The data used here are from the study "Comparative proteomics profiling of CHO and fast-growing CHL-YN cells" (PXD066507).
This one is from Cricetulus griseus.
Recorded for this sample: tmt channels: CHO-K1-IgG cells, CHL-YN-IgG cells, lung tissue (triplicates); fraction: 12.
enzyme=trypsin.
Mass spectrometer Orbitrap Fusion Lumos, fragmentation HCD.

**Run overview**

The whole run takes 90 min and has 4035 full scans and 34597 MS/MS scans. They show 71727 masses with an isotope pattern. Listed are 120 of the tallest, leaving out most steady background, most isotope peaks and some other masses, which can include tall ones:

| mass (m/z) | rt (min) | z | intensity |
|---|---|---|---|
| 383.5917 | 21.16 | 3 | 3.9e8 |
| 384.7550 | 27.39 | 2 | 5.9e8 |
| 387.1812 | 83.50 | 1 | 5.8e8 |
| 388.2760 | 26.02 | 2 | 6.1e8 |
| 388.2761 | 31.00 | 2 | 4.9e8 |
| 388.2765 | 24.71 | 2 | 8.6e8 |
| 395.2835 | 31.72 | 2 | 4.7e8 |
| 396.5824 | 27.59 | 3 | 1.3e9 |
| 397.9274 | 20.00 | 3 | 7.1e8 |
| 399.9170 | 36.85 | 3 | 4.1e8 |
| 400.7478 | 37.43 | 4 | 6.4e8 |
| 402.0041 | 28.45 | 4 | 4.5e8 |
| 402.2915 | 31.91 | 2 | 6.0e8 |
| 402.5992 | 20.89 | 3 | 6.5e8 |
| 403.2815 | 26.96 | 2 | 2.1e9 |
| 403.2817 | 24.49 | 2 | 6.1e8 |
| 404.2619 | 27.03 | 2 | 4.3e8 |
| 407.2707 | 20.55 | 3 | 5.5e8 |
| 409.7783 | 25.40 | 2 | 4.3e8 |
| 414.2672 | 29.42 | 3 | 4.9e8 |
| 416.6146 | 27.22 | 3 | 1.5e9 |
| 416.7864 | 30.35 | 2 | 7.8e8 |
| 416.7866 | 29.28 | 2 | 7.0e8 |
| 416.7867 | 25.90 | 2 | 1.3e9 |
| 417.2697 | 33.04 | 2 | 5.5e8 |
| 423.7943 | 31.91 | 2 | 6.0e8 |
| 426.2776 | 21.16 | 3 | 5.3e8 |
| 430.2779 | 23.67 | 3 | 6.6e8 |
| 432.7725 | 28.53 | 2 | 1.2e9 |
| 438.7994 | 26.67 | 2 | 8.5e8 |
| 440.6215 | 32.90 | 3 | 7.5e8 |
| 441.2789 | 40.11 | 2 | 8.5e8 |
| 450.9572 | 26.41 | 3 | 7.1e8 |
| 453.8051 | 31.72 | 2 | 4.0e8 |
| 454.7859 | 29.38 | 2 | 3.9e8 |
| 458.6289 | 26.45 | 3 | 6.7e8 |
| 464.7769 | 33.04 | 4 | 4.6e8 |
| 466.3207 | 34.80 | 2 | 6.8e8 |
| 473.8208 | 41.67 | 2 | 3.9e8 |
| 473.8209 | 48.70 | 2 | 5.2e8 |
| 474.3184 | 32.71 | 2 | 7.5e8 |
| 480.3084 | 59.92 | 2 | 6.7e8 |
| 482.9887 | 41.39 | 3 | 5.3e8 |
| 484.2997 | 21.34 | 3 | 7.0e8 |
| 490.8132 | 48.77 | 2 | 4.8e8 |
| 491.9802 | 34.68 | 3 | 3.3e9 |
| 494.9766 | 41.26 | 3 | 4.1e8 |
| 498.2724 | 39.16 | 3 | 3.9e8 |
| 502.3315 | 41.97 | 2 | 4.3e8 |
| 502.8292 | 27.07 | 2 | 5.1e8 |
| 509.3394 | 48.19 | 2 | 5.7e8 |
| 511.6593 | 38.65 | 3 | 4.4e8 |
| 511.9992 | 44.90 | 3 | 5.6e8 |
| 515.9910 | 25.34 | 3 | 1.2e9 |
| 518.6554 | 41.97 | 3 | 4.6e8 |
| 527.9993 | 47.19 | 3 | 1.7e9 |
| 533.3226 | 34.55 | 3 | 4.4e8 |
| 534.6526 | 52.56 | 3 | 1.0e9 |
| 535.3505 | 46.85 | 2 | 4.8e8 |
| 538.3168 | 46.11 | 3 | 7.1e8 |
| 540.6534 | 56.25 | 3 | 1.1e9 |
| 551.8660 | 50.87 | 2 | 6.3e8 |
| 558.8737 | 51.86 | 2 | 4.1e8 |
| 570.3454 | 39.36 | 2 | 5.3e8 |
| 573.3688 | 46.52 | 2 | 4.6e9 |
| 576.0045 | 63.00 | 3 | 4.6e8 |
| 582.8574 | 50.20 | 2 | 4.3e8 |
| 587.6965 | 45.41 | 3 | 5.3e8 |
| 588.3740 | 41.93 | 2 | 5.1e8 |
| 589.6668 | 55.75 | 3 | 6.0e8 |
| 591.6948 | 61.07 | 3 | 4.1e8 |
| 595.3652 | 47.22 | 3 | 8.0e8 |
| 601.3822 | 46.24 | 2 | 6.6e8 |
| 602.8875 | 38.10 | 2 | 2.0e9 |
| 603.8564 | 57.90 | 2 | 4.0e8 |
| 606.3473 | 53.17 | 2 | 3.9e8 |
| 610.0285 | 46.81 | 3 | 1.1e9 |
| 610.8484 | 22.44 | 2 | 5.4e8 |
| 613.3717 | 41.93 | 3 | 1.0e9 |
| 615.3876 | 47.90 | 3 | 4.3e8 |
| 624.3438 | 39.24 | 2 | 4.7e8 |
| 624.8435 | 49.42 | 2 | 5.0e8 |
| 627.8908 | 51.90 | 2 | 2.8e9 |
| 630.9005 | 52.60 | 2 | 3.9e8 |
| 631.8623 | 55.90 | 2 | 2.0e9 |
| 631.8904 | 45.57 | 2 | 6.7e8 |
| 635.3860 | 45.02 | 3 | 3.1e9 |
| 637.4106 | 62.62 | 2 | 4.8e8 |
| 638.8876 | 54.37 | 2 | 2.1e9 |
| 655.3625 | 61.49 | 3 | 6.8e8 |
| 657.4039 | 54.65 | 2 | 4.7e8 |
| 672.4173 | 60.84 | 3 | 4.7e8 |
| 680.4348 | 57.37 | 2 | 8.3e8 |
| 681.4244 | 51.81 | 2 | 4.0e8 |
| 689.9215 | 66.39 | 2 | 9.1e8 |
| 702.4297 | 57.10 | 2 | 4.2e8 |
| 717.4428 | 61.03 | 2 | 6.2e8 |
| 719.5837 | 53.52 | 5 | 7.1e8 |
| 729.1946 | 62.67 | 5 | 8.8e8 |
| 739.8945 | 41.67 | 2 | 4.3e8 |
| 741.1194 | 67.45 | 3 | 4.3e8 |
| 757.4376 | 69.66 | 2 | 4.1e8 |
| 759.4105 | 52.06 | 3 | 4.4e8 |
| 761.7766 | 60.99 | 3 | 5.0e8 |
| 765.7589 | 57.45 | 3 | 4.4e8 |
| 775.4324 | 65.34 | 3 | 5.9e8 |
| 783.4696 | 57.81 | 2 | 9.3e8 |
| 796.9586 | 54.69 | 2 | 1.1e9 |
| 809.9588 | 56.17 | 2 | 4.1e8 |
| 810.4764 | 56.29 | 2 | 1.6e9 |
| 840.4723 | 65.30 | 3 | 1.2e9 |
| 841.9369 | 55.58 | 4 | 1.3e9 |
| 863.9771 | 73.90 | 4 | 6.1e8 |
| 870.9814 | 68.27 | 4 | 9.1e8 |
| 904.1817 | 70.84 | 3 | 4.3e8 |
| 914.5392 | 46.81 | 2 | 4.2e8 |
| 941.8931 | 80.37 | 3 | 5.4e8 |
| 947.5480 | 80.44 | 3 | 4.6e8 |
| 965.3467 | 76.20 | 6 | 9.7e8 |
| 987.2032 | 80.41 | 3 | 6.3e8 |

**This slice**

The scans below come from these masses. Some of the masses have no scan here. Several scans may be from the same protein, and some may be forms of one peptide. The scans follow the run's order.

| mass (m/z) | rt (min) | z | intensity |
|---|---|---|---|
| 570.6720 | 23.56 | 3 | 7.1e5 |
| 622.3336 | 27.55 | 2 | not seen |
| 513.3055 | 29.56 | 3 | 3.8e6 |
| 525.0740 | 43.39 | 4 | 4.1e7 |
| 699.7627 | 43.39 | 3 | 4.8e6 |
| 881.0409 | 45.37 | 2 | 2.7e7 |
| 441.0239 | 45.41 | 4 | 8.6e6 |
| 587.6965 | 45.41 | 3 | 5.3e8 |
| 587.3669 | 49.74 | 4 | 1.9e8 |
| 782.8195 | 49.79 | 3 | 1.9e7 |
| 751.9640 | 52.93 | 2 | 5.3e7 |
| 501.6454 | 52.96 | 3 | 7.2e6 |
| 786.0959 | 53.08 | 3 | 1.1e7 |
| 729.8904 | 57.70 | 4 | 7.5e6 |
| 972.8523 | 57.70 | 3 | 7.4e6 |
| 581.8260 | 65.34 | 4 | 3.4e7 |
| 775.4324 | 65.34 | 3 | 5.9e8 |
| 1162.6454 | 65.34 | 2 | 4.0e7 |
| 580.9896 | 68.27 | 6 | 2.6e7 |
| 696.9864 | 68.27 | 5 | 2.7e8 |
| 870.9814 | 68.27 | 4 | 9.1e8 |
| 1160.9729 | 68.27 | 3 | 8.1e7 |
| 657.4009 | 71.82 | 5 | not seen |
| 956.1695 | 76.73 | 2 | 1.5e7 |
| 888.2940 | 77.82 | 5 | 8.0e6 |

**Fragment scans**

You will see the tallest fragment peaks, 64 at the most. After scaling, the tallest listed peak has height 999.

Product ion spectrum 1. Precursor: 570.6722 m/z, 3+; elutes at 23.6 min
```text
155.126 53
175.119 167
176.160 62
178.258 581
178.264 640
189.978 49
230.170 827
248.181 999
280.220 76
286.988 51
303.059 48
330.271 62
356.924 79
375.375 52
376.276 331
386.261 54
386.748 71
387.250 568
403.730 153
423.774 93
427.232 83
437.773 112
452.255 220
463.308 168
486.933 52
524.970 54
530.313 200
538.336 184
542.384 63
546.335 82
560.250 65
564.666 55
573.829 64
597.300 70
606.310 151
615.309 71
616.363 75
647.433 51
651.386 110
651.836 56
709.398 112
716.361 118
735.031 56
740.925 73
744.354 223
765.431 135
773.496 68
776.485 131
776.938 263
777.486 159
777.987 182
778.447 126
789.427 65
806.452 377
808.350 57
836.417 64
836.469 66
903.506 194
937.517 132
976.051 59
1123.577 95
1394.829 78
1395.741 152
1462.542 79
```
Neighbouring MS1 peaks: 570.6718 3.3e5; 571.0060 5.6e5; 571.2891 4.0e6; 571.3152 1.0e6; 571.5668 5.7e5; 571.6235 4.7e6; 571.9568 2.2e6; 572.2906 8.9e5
Fragment annotation: intact tag = 230.170, y1 = 376.276, b3(2+) = 387.250, b4(2+) = 437.773, y2 = 463.308, b6(2+) = 530.313, precursor-18(3+) = 564.666, b7(2+) = 573.829, y4 = 651.386, y5 = 765.431, b3 = 773.496, y6 = 836.469, y7 = 937.517, y9 = 1123.577
Potential peptides:
1) [+229.1629]-K[+229.1629]ADTANSTSK[+229.1629]: 0.99
Protein: FYN-binding protein 1 (Fyb1, A0A9J7K5I0)

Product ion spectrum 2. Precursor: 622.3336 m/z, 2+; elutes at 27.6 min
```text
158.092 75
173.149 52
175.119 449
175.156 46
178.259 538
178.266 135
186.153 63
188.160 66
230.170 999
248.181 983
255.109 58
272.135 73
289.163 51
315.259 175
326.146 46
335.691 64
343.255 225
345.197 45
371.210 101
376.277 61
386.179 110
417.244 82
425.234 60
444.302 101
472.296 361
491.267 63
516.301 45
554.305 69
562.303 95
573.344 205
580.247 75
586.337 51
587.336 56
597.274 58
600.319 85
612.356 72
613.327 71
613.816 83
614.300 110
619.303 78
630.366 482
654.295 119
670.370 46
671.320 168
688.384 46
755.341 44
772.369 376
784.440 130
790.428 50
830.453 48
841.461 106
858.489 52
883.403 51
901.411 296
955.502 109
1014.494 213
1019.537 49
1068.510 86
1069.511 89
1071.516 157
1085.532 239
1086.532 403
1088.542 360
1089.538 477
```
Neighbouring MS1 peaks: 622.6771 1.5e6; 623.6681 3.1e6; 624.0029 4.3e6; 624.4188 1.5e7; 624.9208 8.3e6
Fragment annotation: y1-17 = 158.092, y1 = 175.119, intact tag = 230.170, y2-17 = 272.135, y2 = 289.163, a1 = 315.259, PGGN internal = 326.146, b1 = 343.255, y3-17 = 386.179, a2 = 444.302, b2 = 472.296, b3 = 573.344, y6-17 = 597.274, b4-18 = 612.356, precursor-18(2+) = 613.327, precursor-17(2+) = 613.816, y6 = 614.300, b4 = 630.366, y7-17 = 654.295, y7 = 671.320, y8-17 = 755.341, y8 = 772.369, b6 = 784.440, b7 = 841.461, y9-18 = 883.403, y9 = 901.411, b8 = 955.502
Potential peptides:
1) [+229.1629]-LETGPGGNNR: 0.99
Protein: NHS like 2 (Nhsl2, A0A8C2MHM0)
Likely interfering peptide: [+229.1629]-GASAATAAAASPRPPQGR [z=3] - b4 = 516.301, y5 = 554.305, b5 = 587.336, b6 = 688.384, b8 = 830.453

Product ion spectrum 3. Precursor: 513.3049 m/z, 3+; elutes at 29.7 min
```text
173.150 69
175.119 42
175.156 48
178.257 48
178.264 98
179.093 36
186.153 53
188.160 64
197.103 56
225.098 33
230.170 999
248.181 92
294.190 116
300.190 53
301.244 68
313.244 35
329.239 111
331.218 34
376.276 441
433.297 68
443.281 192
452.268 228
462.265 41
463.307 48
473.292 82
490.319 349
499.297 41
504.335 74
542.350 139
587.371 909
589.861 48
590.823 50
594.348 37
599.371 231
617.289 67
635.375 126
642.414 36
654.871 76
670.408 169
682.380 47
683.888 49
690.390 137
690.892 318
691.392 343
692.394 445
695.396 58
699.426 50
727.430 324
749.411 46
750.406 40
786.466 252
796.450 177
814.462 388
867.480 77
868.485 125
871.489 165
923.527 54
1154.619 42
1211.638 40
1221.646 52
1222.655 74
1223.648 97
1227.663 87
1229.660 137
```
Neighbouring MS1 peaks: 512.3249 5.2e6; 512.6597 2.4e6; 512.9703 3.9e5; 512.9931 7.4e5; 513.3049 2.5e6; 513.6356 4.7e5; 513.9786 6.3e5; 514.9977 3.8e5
Fragment annotation: intact tag = 230.170, y1 = 376.276, y2 = 433.297, b4(2+) = 452.268, y3 = 504.335, y4 = 635.375, y5 = 750.406
Potential peptides:
1) [+229.1629]-SNK[+229.1629]DMAGK[+229.1629]: 0.90
Protein: Protein IWS1 homolog (Iws1, A0A9J7FH58)
Likely interfering peptide: [+229.1629]-VNVGAGSHPNK[+229.1629] [z=3] - b2 = 443.281, y2 = 490.319, b3 = 542.350, y3 = 587.371, b4 = 599.371, b5 = 670.408, b6 = 727.430, b7 = 814.462, y6 = 868.485

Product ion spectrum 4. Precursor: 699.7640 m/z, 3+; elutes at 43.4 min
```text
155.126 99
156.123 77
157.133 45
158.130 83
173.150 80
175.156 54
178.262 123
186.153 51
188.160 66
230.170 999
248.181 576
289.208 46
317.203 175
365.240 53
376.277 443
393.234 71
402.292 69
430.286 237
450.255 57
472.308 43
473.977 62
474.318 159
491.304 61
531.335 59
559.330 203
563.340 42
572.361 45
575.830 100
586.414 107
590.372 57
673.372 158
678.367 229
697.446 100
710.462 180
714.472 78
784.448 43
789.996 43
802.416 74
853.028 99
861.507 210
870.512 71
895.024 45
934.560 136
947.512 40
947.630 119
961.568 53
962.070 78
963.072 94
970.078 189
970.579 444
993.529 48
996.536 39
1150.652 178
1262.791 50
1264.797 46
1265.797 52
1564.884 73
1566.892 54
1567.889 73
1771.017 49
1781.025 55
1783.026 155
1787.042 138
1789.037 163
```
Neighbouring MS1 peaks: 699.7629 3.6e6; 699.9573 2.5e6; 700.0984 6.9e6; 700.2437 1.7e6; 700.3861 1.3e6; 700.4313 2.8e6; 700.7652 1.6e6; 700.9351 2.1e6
Fragment annotation: intact tag = 230.170, a1 = 365.240, y1 = 376.277, b1 = 393.234, b2 = 450.255, y4(2+) = 474.318, y2 = 491.304, b3 = 563.340, y3-18 = 572.361, b6(2+) = 575.830, y3 = 590.372, b4 = 678.367, y6(2+) = 710.462, y9(2+) = 853.028, b9(2+) = 861.507, y4 = 947.630, b6 = 1150.652
Potential peptides:
1) [+229.1629]-YGIDK[+229.1629]DK[+229.1629]VDK[+229.1629]: 0.99
Protein: Src substrate cortactin (Cttn, G3HQ69)

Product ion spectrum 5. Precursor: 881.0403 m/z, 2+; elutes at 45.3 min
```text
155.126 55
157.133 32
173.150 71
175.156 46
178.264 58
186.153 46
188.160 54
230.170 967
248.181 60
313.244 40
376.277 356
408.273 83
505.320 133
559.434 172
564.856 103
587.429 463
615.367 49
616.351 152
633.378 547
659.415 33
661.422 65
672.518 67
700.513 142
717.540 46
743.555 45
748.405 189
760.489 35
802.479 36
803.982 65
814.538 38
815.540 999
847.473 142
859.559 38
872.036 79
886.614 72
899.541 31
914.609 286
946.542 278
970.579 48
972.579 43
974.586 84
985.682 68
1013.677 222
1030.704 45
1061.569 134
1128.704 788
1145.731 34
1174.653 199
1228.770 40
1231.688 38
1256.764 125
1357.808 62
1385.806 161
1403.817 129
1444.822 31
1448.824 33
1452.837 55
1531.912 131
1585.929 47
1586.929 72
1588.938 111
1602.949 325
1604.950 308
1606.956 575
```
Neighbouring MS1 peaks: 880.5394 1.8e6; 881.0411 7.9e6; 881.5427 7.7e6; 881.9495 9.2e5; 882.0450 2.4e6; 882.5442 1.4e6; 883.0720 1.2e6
Fragment annotation: intact tag = 230.170, y1 = 376.277, y2 = 505.320, a1 = 559.434, b6(2+) = 564.856, b1 = 587.429, y3-18 = 615.367, y3-17 = 616.351, y3 = 633.378, a2 = 672.518, b2 = 700.513, y4 = 748.405, b3 = 815.540, y5 = 847.473, precursor-18(2+) = 872.036, a4 = 886.614, b4 = 914.609, y6 = 946.542, a5 = 985.682, b5 = 1013.677, y7 = 1061.569, b6 = 1128.704, y8 = 1174.653, a7 = 1228.770, b7 = 1256.764, a8 = 1357.808, b8 = 1385.806
Potential peptides:
1) [+229.1629]-K[+229.1629]LDVVDQEK[+229.1629]: 0.99
Protein: phosphopyruvate hydratase (LOC113830659, A0A9J7JD91)

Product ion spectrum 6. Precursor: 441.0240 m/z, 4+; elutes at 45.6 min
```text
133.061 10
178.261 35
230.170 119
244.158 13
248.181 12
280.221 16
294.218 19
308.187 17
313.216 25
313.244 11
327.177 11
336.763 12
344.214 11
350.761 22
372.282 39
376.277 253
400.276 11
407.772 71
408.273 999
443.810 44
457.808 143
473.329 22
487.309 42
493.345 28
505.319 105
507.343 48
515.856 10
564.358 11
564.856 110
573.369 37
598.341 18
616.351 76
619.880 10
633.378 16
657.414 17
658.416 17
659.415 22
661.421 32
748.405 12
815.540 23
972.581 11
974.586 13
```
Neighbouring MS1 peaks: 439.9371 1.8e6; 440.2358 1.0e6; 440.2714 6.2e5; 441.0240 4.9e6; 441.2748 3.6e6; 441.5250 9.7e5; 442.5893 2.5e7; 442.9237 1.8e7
Same neutral mass as scan 5, in a different charge state and at about the same time. The peaks in common include scan 5's b3, b6(2+), y1, y2, y3 and y4.
Fragment annotation: intact tag = 230.170, y2-18(2+) = 244.158, b1(2+) = 294.218, y3-18(2+) = 308.187, b2(2+) = 350.761, y1 = 376.277, b3(2+) = 408.273, b4(2+) = 457.808, y2-18 = 487.309, y2 = 505.319, b5(2+) = 507.343, b6(2+) = 564.856, y3-17 = 616.351, b7-18(2+) = 619.880, y3 = 633.378, y4 = 748.405, b3 = 815.540
Potential peptides:
1) [+229.1629]-K[+229.1629]LDVVDQEK[+229.1629]: 0.99
Protein: phosphopyruvate hydratase (LOC113830659, A0A9J7JD91)

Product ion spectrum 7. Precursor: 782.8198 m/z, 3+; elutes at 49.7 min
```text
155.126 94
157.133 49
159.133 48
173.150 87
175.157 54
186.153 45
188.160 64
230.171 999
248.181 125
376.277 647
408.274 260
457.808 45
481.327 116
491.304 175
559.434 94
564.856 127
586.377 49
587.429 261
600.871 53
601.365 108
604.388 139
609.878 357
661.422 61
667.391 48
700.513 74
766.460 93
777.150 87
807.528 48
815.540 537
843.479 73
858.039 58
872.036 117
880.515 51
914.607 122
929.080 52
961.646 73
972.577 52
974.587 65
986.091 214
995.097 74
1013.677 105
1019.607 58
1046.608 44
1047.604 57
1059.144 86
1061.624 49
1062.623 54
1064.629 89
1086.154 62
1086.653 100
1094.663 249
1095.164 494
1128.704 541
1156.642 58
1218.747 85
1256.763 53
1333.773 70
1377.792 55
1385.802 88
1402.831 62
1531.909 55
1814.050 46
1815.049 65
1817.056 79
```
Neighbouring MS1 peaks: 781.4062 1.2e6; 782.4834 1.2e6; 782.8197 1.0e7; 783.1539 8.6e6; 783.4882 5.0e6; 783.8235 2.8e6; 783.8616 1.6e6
Compared with scan 6, the neutral mass is about 585.37 Da heavier. Recurring here: scan 6's b3, b3(2+), b4(2+), b6(2+) and y1. Moved by the same mass: scan 6's y3 to 1218.747 (y6 here), y4 to 1333.773 (y7 here).
Fragment annotation: intact tag = 230.171, y1 = 376.277, b3(2+) = 408.274, b4(2+) = 457.808, y4(2+) = 481.327, y2 = 491.304, a1 = 559.434, b6(2+) = 564.856, y3-18 = 586.377, b1 = 587.429, y6-18(2+) = 600.871, y6-17(2+) = 601.365, y3 = 604.388, y6(2+) = 609.878, y7(2+) = 667.391, b2 = 700.513, y9(2+) = 766.460, precursor-17(3+) = 777.150, b3 = 815.540, b9(2+) = 872.036, y11(2+) = 880.515, b4 = 914.607, y4 = 961.646, b11(2+) = 986.091, b5 = 1013.677, b6 = 1128.704, y6 = 1218.747, b7 = 1256.763, y7 = 1333.773, b8 = 1385.802, y9 = 1531.909
Potential peptides:
1) [+229.1629]-K[+229.1629]LDVVDQEK[+229.1629]IDK[+229.1629]: 0.99
Protein: phosphopyruvate hydratase (LOC113830659, A0A9J7JD91)

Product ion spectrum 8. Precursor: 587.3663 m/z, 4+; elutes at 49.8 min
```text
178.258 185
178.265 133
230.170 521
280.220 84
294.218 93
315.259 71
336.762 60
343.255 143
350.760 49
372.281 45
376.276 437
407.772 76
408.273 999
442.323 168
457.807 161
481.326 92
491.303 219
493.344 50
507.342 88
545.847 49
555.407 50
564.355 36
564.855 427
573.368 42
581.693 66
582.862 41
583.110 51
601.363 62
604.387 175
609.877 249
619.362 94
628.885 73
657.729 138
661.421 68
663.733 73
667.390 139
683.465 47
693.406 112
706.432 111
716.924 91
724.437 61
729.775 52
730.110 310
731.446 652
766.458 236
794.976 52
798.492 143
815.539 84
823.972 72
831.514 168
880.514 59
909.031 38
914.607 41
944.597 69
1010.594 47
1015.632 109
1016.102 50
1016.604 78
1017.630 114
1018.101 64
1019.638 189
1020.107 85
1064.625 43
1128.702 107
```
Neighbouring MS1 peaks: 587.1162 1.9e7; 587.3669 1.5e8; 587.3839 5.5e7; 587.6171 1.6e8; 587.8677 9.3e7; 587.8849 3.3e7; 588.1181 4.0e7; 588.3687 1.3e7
Same neutral mass as scan 7, in a different charge state and at about the same time. Recurring here: that scan's y1, y2, y3, y4(2+), y6(2+), y7(2+), y9(2+) and y11(2+).
Fragment annotation: intact tag = 230.170, b1(2+) = 294.218, b2(2+) = 350.760, y1 = 376.276, b3(2+) = 408.273, b4(2+) = 457.807, y4(2+) = 481.326, y2 = 491.303, b5(2+) = 507.342, y5(2+) = 545.847, b6(2+) = 564.855, b9(3+) = 581.693, precursor-18(4+) = 582.862, precursor-17(4+) = 583.110, y6-17(2+) = 601.363, y3 = 604.387, y6(2+) = 609.877, b7(2+) = 628.885, b11(3+) = 657.729, y7(2+) = 667.390, b8(2+) = 693.406, y8(2+) = 716.924, y9(2+) = 766.458, b3 = 815.539, y10(2+) = 823.972, y11(2+) = 880.514, b4 = 914.607, b6 = 1128.702
Potential peptides:
1) [+229.1629]-K[+229.1629]LDVVDQEK[+229.1629]IDK[+229.1629]: 0.99
Protein: phosphopyruvate hydratase (LOC113830659, A0A9J7JD91)

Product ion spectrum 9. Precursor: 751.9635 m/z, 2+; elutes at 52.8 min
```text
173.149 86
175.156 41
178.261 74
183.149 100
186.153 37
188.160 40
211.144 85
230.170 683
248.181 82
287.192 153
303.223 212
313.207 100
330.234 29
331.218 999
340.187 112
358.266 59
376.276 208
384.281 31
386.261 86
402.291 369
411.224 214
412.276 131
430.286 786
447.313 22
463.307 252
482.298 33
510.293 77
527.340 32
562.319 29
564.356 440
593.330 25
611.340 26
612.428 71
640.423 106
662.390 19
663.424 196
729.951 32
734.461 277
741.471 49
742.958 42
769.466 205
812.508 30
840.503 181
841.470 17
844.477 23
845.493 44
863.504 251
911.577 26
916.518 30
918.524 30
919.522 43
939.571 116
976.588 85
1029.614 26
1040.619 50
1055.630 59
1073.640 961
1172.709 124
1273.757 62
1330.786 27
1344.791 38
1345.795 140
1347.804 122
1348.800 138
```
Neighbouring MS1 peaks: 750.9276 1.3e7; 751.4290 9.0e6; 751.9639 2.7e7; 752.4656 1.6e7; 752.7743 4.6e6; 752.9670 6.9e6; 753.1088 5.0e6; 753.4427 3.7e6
Fragment annotation: PI-28 internal = 183.149, PI internal = 211.144, intact tag = 230.170, a1 = 303.223, b1 = 331.218, PIE internal = 340.187, y1-18 = 358.266, y1 = 376.276, a2 = 402.291, PIEA internal = 411.224, b2-18 = 412.276, b2 = 430.286, y2 = 463.307, PIEAV internal = 510.293, b3 = 527.340, y3 = 564.356, PIEAVT internal = 611.340, a4 = 612.428, b4 = 640.423, y4 = 663.424, y5 = 734.461, a5 = 741.471, precursor-18(2+) = 742.958, b5 = 769.466, a6 = 812.508, b6 = 840.503, y6-18 = 845.493, y6 = 863.504, a7 = 911.577, b7 = 939.571, y7 = 976.588, b8 = 1040.619, y8-18 = 1055.630, y8 = 1073.640, y9 = 1172.709
Potential peptides:
1) [+229.1629]-TVPIEAVTSK[+229.1629]: 0.99
Protein: Src substrate cortactin (Cttn, G3HQ69)

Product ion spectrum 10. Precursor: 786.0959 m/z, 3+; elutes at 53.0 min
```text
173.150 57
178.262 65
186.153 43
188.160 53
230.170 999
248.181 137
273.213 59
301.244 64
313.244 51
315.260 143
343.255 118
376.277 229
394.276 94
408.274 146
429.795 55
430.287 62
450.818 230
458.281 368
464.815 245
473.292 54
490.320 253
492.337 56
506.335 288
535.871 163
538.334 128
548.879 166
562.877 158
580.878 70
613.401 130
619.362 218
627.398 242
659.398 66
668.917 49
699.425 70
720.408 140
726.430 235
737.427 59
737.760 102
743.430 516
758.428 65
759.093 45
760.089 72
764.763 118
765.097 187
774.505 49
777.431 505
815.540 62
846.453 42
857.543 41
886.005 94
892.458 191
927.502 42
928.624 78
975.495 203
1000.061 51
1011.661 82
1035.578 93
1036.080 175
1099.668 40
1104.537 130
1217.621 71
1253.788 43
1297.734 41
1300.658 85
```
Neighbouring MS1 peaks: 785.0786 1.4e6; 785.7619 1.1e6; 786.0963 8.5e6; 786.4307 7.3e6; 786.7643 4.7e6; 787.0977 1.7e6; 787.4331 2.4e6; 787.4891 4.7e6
Fragment annotation: intact tag = 230.170, a1 = 315.260, b1 = 343.255, y1 = 376.277, b3(2+) = 408.274, a2 = 430.287, b2 = 458.281, b4(2+) = 464.815, y2-17 = 473.292, y2 = 490.320, b5(2+) = 538.334, y3 = 619.362, b7(2+) = 659.398, y4 = 720.408, precursor-64(3+) = 764.763, precursor-64(3+) iso1 = 765.097, y5 = 777.431, b3 = 815.540, y6 = 892.458, b4 = 928.624, y7-64 = 975.495, b5-64 = 1011.661, y8-64 = 1104.537, y9-64 = 1217.621, b7-64 = 1253.788
Potential peptides:
1) [+229.1629]-IDK[+229.1629]LM[+15.9949]IEM[+15.9949]DGTENK[+229.1629]: 0.99
Protein: phosphopyruvate hydratase (LOC113830659, A0A9J7JD91)

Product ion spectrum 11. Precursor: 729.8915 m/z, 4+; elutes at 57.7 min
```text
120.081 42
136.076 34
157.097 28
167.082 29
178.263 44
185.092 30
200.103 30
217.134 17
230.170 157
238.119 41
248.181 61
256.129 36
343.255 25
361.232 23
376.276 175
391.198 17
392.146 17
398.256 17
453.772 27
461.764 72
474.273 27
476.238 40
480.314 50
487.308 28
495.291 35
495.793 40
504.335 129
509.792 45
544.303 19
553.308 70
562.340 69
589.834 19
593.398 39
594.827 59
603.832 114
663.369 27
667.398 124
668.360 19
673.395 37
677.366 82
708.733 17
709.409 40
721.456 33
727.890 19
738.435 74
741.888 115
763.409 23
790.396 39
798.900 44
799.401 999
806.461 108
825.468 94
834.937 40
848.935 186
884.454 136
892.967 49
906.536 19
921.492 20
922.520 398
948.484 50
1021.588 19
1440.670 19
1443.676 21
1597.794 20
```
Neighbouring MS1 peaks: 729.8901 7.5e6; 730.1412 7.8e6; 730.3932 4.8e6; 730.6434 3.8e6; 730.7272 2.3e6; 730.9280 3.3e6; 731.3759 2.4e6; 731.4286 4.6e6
Fragment annotation: F immonium = 120.081, Y immonium = 136.076, PS-28 internal = 157.097, PS-18 internal = 167.082, PS internal = 185.092, AQ internal = 200.103, intact tag = 230.170, PSA-18 internal = 238.119, PSA internal = 256.129, y1 = 376.276, FED internal = 392.146, y6(2+) = 461.764, b4(2+) = 474.273, b2 = 476.238, y2-17 = 487.308, y2 = 504.335, b5(2+) = 509.792, b6-18(2+) = 544.303, b6(2+) = 553.308, b7-18(2+) = 594.827, b7(2+) = 603.832, y3 = 667.398, b8-18(2+) = 668.360, b8(2+) = 677.366, y4 = 738.435, b9(2+) = 741.888, b10-18(2+) = 790.396, b10(2+) = 799.401, y5 = 825.468, b11(2+) = 848.935, b12(2+) = 884.454, y6 = 922.520, b13(2+) = 948.484, y7 = 1021.588, b10 = 1597.794
Potential peptides:
1) [+229.1629]-MDK[+229.1629]NASTFEDVAQVPSAYQK[+229.1629]: 0.99
Protein: Src substrate cortactin (Cttn, G3HQ69)

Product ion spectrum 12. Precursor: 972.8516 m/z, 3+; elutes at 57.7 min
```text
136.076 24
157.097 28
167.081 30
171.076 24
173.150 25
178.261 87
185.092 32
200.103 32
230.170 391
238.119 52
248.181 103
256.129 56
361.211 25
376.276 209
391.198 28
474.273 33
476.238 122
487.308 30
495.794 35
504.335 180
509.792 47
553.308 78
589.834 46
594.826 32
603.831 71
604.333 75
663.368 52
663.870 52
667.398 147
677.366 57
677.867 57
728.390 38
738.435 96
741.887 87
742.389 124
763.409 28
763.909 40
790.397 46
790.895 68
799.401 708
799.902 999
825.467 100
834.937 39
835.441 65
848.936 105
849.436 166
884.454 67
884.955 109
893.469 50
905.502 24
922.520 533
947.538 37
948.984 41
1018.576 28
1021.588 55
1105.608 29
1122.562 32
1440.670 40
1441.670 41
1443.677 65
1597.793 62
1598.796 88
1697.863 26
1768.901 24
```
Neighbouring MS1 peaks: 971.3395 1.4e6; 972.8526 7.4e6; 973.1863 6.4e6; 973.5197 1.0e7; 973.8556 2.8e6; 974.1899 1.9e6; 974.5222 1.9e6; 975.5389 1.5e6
Same neutral mass as scan 11, in a different charge state and at about the same time. Shared peaks include scan 11's b12(2+), y1, y2, y3, y4, y5, y6 and y7.
Fragment annotation: Y immonium = 136.076, PS-28 internal = 157.097, PS-18 internal = 167.081, PS internal = 185.092, AQ internal = 200.103, intact tag = 230.170, PSA-18 internal = 238.119, PSA internal = 256.129, b1 = 361.211, y1 = 376.276, b4(2+) = 474.273, b2 = 476.238, y2-17 = 487.308, y2 = 504.335, b5(2+) = 509.792, b6(2+) = 553.308, b7-18(2+) = 594.826, b7(2+) = 603.831, b7(2+) iso1 = 604.333, y3 = 667.398, b8(2+) = 677.366, b8(2+) iso1 = 677.867, y4 = 738.435, b9(2+) = 741.887, b9(2+) iso1 = 742.389, b10-18(2+) = 790.397, b10-18(2+) iso1 = 790.895, b10(2+) = 799.401, b10(2+) iso1 = 799.902, y5 = 825.467, b11(2+) = 848.936, b11(2+) iso1 = 849.436, b12(2+) = 884.454, b12(2+) iso1 = 884.955, y6-17 = 905.502, y6 = 922.520, b4 = 947.538, b5 = 1018.576, y7 = 1021.588, b6 = 1105.608, b10 = 1597.793, b10 iso1 = 1598.796
Potential peptides:
1) [+229.1629]-MDK[+229.1629]NASTFEDVAQVPSAYQK[+229.1629]: 0.99
Protein: Src substrate cortactin (Cttn, G3HQ69)

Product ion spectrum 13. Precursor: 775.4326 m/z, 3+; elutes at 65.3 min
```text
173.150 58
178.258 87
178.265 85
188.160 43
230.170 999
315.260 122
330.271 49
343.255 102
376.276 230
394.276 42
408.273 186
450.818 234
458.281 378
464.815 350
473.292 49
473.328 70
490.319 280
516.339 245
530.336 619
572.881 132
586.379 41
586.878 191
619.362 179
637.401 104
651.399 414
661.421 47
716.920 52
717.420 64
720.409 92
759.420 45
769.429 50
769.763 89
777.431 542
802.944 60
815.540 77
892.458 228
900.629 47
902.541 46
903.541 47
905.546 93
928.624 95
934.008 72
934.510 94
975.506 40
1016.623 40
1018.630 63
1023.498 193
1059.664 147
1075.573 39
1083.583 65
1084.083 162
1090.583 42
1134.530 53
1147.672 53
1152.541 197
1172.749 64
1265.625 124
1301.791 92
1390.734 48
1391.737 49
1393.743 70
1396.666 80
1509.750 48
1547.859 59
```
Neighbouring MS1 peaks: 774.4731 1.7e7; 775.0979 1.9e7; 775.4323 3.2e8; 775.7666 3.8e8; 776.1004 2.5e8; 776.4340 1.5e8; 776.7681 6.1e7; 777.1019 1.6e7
Compared with scan 10, this peptide measures about 31.99 Da lighter. Shared peaks include scan 10's b4, b4(2+), y1, y2, y3, y4, y5 and y6.
Fragment annotation: intact tag = 230.170, a1 = 315.260, b1 = 343.255, y1 = 376.276, b3(2+) = 408.273, b2 = 458.281, b4(2+) = 464.815, y2-17 = 473.292, y2 = 490.319, b5(2+) = 530.336, DK[+229.1629]L internal = 586.379, b6(2+) = 586.878, y3 = 619.362, b7(2+) = 651.399, b8(2+) = 716.920, DK[+229.1629]LM internal = 717.420, y4 = 720.409, y5-18 = 759.420, precursor-18(3+) = 769.429, precursor-17(3+) = 769.763, y5 = 777.431, b10(2+) = 802.944, b3 = 815.540, y6 = 892.458, a4 = 900.629, b4 = 928.624, y12(2+) = 934.008, y12(2+) iso1 = 934.510, y7 = 1023.498, b5 = 1059.664, y8-18 = 1134.530, y8 = 1152.541, b6 = 1172.749, y9 = 1265.625, b7 = 1301.791, y10 = 1396.666, y11 = 1509.750, b9 = 1547.859
Potential peptides:
1) [+229.1629]-IDK[+229.1629]LMIEMDGTENK[+229.1629]: 0.99
Protein: phosphopyruvate hydratase (LOC113830659, A0A9J7JD91)

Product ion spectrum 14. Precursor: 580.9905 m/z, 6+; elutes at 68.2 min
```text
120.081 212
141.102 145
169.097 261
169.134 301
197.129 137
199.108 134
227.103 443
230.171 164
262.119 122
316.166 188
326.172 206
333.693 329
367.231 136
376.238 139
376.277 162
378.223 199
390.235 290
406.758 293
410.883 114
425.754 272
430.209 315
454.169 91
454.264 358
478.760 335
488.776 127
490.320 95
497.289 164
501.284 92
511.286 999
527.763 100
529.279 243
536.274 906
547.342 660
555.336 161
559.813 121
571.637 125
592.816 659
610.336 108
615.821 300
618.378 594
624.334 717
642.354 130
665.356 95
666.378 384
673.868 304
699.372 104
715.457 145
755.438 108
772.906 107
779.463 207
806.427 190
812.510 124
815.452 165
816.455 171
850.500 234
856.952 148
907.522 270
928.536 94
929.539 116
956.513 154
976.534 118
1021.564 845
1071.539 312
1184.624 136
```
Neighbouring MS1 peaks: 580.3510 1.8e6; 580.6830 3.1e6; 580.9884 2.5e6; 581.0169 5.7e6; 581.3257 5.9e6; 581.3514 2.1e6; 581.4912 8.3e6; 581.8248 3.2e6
Fragment annotation: F immonium = 120.081, PA-28 internal = 141.102, PA internal = 169.097, PV-28 internal = 169.134, PV internal = 197.129, PE-28 internal = 199.108, PE internal = 227.103, intact tag = 230.171, FN internal = 262.119, PAF internal = 316.166, PEV internal = 326.172, b4(2+) = 333.693, b1 = 367.231, y1 = 376.277, y5(2+) = 378.223, b5(2+) = 390.235, b6(2+) = 425.754, PAFN internal = 430.209, b7(2+) = 454.264, y8(2+) = 478.760, y2 = 490.320, b8(2+) = 511.286, y9-17(2+) = 527.763, PAFNV internal = 529.279, y9(2+) = 536.274, y3 = 547.342, b9(2+) = 559.813, y15(3+) = 571.637, y10(2+) = 592.816, b10-17(2+) = 615.821, y4 = 618.378, b10(2+) = 624.334, y11(2+) = 642.354, b11-17(2+) = 665.356, b4 = 666.378, b11(2+) = 673.868, y12(2+) = 699.372, y5 = 755.438, y13(2+) = 772.906, b5 = 779.463, b6 = 850.500, y15(2+) = 856.952, b7 = 907.522, y8 = 956.513, b8 = 1021.564, y9 = 1071.539, y10 = 1184.624
Potential peptides:
1) [+229.1629]-HIADLAGNPEVILPVPAFNVIN[+0.9840]GGSHAGNK[+229.1629]: 0.99
Protein: phosphopyruvate hydratase (LOC113830659, A0A9J7JD91)

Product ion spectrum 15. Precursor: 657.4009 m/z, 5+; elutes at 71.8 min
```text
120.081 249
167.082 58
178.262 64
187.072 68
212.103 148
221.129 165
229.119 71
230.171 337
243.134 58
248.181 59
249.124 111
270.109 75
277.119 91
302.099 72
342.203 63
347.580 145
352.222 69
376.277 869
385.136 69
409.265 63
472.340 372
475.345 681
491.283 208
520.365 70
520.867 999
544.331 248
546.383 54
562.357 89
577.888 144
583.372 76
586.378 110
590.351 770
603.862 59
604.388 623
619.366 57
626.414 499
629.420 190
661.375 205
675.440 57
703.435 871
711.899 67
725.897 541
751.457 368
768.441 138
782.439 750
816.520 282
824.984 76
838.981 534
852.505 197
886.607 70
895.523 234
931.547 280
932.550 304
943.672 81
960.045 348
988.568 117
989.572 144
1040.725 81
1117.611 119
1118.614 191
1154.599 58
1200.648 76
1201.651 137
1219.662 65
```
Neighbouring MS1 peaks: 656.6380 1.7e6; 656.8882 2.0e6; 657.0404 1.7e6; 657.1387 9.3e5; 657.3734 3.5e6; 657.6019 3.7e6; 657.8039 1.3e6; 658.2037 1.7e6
Fragment annotation: F immonium = 120.081, PN internal = 212.103, intact tag = 230.171, LE internal = 243.134, y5(3+) = 347.580, y1 = 376.277, y4(2+) = 472.340, y5(2+) = 520.867, y6(2+) = 577.888, b6(2+) = 603.862, b3 = 619.366, y7(2+) = 626.414, b7(2+) = 661.375, b8(2+) = 725.897, b9(2+) = 782.439, b10(2+) = 838.981, b11(2+) = 895.523, y4 = 943.672, b12(2+) = 960.045, y5 = 1040.725
Potential peptides:
1) [+229.1629]-FLETEK[+229.1629]DELILELPNPPLK[+229.1629]K[+229.1629]: 0.99
Protein: tRNA pseudouridine synthase Pus10 (Pus10, A0A061IIR2)
Likely interfering peptide: [+229.1629]-GGFVLLDGETFEVK[+229.1629] [z=3] - y2 = 475.345, b3 = 491.283, b4 = 590.351, y3 = 604.388, b5 = 703.435, y4 = 751.457, b6 = 816.520, y5 = 852.505, b7 = 931.547, b8 = 988.568, b9 = 1117.611

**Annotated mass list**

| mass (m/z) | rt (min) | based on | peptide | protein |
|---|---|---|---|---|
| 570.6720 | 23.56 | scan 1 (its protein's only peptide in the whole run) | [+229.1629]-K[+229.1629]ADTANSTSK[+229.1629] | Fyb1 (rests on one peptide) |
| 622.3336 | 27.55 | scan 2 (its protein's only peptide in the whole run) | [+229.1629]-LETGPGGNNR | Nhsl2 (rests on one peptide) |
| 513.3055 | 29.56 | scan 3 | [+229.1629]-SNK[+229.1629]DMAGK[+229.1629] | Iws1 |
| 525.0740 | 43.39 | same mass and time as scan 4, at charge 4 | [+229.1629]-YGIDK[+229.1629]DK[+229.1629]VDK[+229.1629] | Cttn |
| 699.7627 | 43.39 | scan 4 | [+229.1629]-YGIDK[+229.1629]DK[+229.1629]VDK[+229.1629] | Cttn |
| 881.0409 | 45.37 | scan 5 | [+229.1629]-K[+229.1629]LDVVDQEK[+229.1629] | phosphopyruvate hydratase (A0A9J7JD91) |
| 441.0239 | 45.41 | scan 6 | [+229.1629]-K[+229.1629]LDVVDQEK[+229.1629] | phosphopyruvate hydratase (A0A9J7JD91) |
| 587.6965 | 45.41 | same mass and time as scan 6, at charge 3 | [+229.1629]-K[+229.1629]LDVVDQEK[+229.1629] | phosphopyruvate hydratase (A0A9J7JD91) |
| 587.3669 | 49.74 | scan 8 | [+229.1629]-K[+229.1629]LDVVDQEK[+229.1629]IDK[+229.1629] | phosphopyruvate hydratase (A0A9J7JD91) |
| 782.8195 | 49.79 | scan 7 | [+229.1629]-K[+229.1629]LDVVDQEK[+229.1629]IDK[+229.1629] | phosphopyruvate hydratase (A0A9J7JD91) |
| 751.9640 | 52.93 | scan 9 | [+229.1629]-TVPIEAVTSK[+229.1629] | Cttn |
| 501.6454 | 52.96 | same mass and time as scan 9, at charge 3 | [+229.1629]-TVPIEAVTSK[+229.1629] | Cttn |
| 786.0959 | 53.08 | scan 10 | [+229.1629]-IDK[+229.1629]LM[+15.9949]IEM[+15.9949]DGTENK[+229.1629] | phosphopyruvate hydratase (A0A9J7JD91) |
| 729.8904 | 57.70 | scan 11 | [+229.1629]-MDK[+229.1629]NASTFEDVAQVPSAYQK[+229.1629] | Cttn |
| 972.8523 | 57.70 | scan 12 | [+229.1629]-MDK[+229.1629]NASTFEDVAQVPSAYQK[+229.1629] | Cttn |
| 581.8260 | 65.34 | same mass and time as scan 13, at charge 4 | [+229.1629]-IDK[+229.1629]LMIEMDGTENK[+229.1629] | phosphopyruvate hydratase (A0A9J7JD91) |
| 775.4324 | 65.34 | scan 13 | [+229.1629]-IDK[+229.1629]LMIEMDGTENK[+229.1629] | phosphopyruvate hydratase (A0A9J7JD91) |
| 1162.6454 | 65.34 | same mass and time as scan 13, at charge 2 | [+229.1629]-IDK[+229.1629]LMIEMDGTENK[+229.1629] | phosphopyruvate hydratase (A0A9J7JD91) |
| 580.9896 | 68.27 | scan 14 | [+229.1629]-HIADLAGNPEVILPVPAFNVIN[+0.9840]GGSHAGNK[+229.1629] | phosphopyruvate hydratase (A0A9J7JD91) |
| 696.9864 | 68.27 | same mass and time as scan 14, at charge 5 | [+229.1629]-HIADLAGNPEVILPVPAFNVIN[+0.9840]GGSHAGNK[+229.1629] | phosphopyruvate hydratase (A0A9J7JD91) |
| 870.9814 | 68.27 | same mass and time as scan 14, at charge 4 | [+229.1629]-HIADLAGNPEVILPVPAFNVIN[+0.9840]GGSHAGNK[+229.1629] | phosphopyruvate hydratase (A0A9J7JD91) |
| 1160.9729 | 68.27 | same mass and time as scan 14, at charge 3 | [+229.1629]-HIADLAGNPEVILPVPAFNVIN[+0.9840]GGSHAGNK[+229.1629] | phosphopyruvate hydratase (A0A9J7JD91) |
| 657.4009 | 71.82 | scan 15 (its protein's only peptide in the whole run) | [+229.1629]-FLETEK[+229.1629]DELILELPNPPLK[+229.1629]K[+229.1629] | Pus10 (rests on one peptide) |
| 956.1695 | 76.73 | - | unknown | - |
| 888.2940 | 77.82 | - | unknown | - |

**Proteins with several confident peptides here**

- Scans 4, 9, 11 and 12: 3 peptides of Src substrate cortactin (Cttn, G3HQ69). These scans cover residues 199-208 and 317-346 of its 550 residues.
- Scans 5, 6, 7, 8, 10, 13 and 14: 4 peptides of phosphopyruvate hydratase (LOC113830659, A0A9J7JD91). These scans cover residues 81-103 and 133-162 of its 434 residues.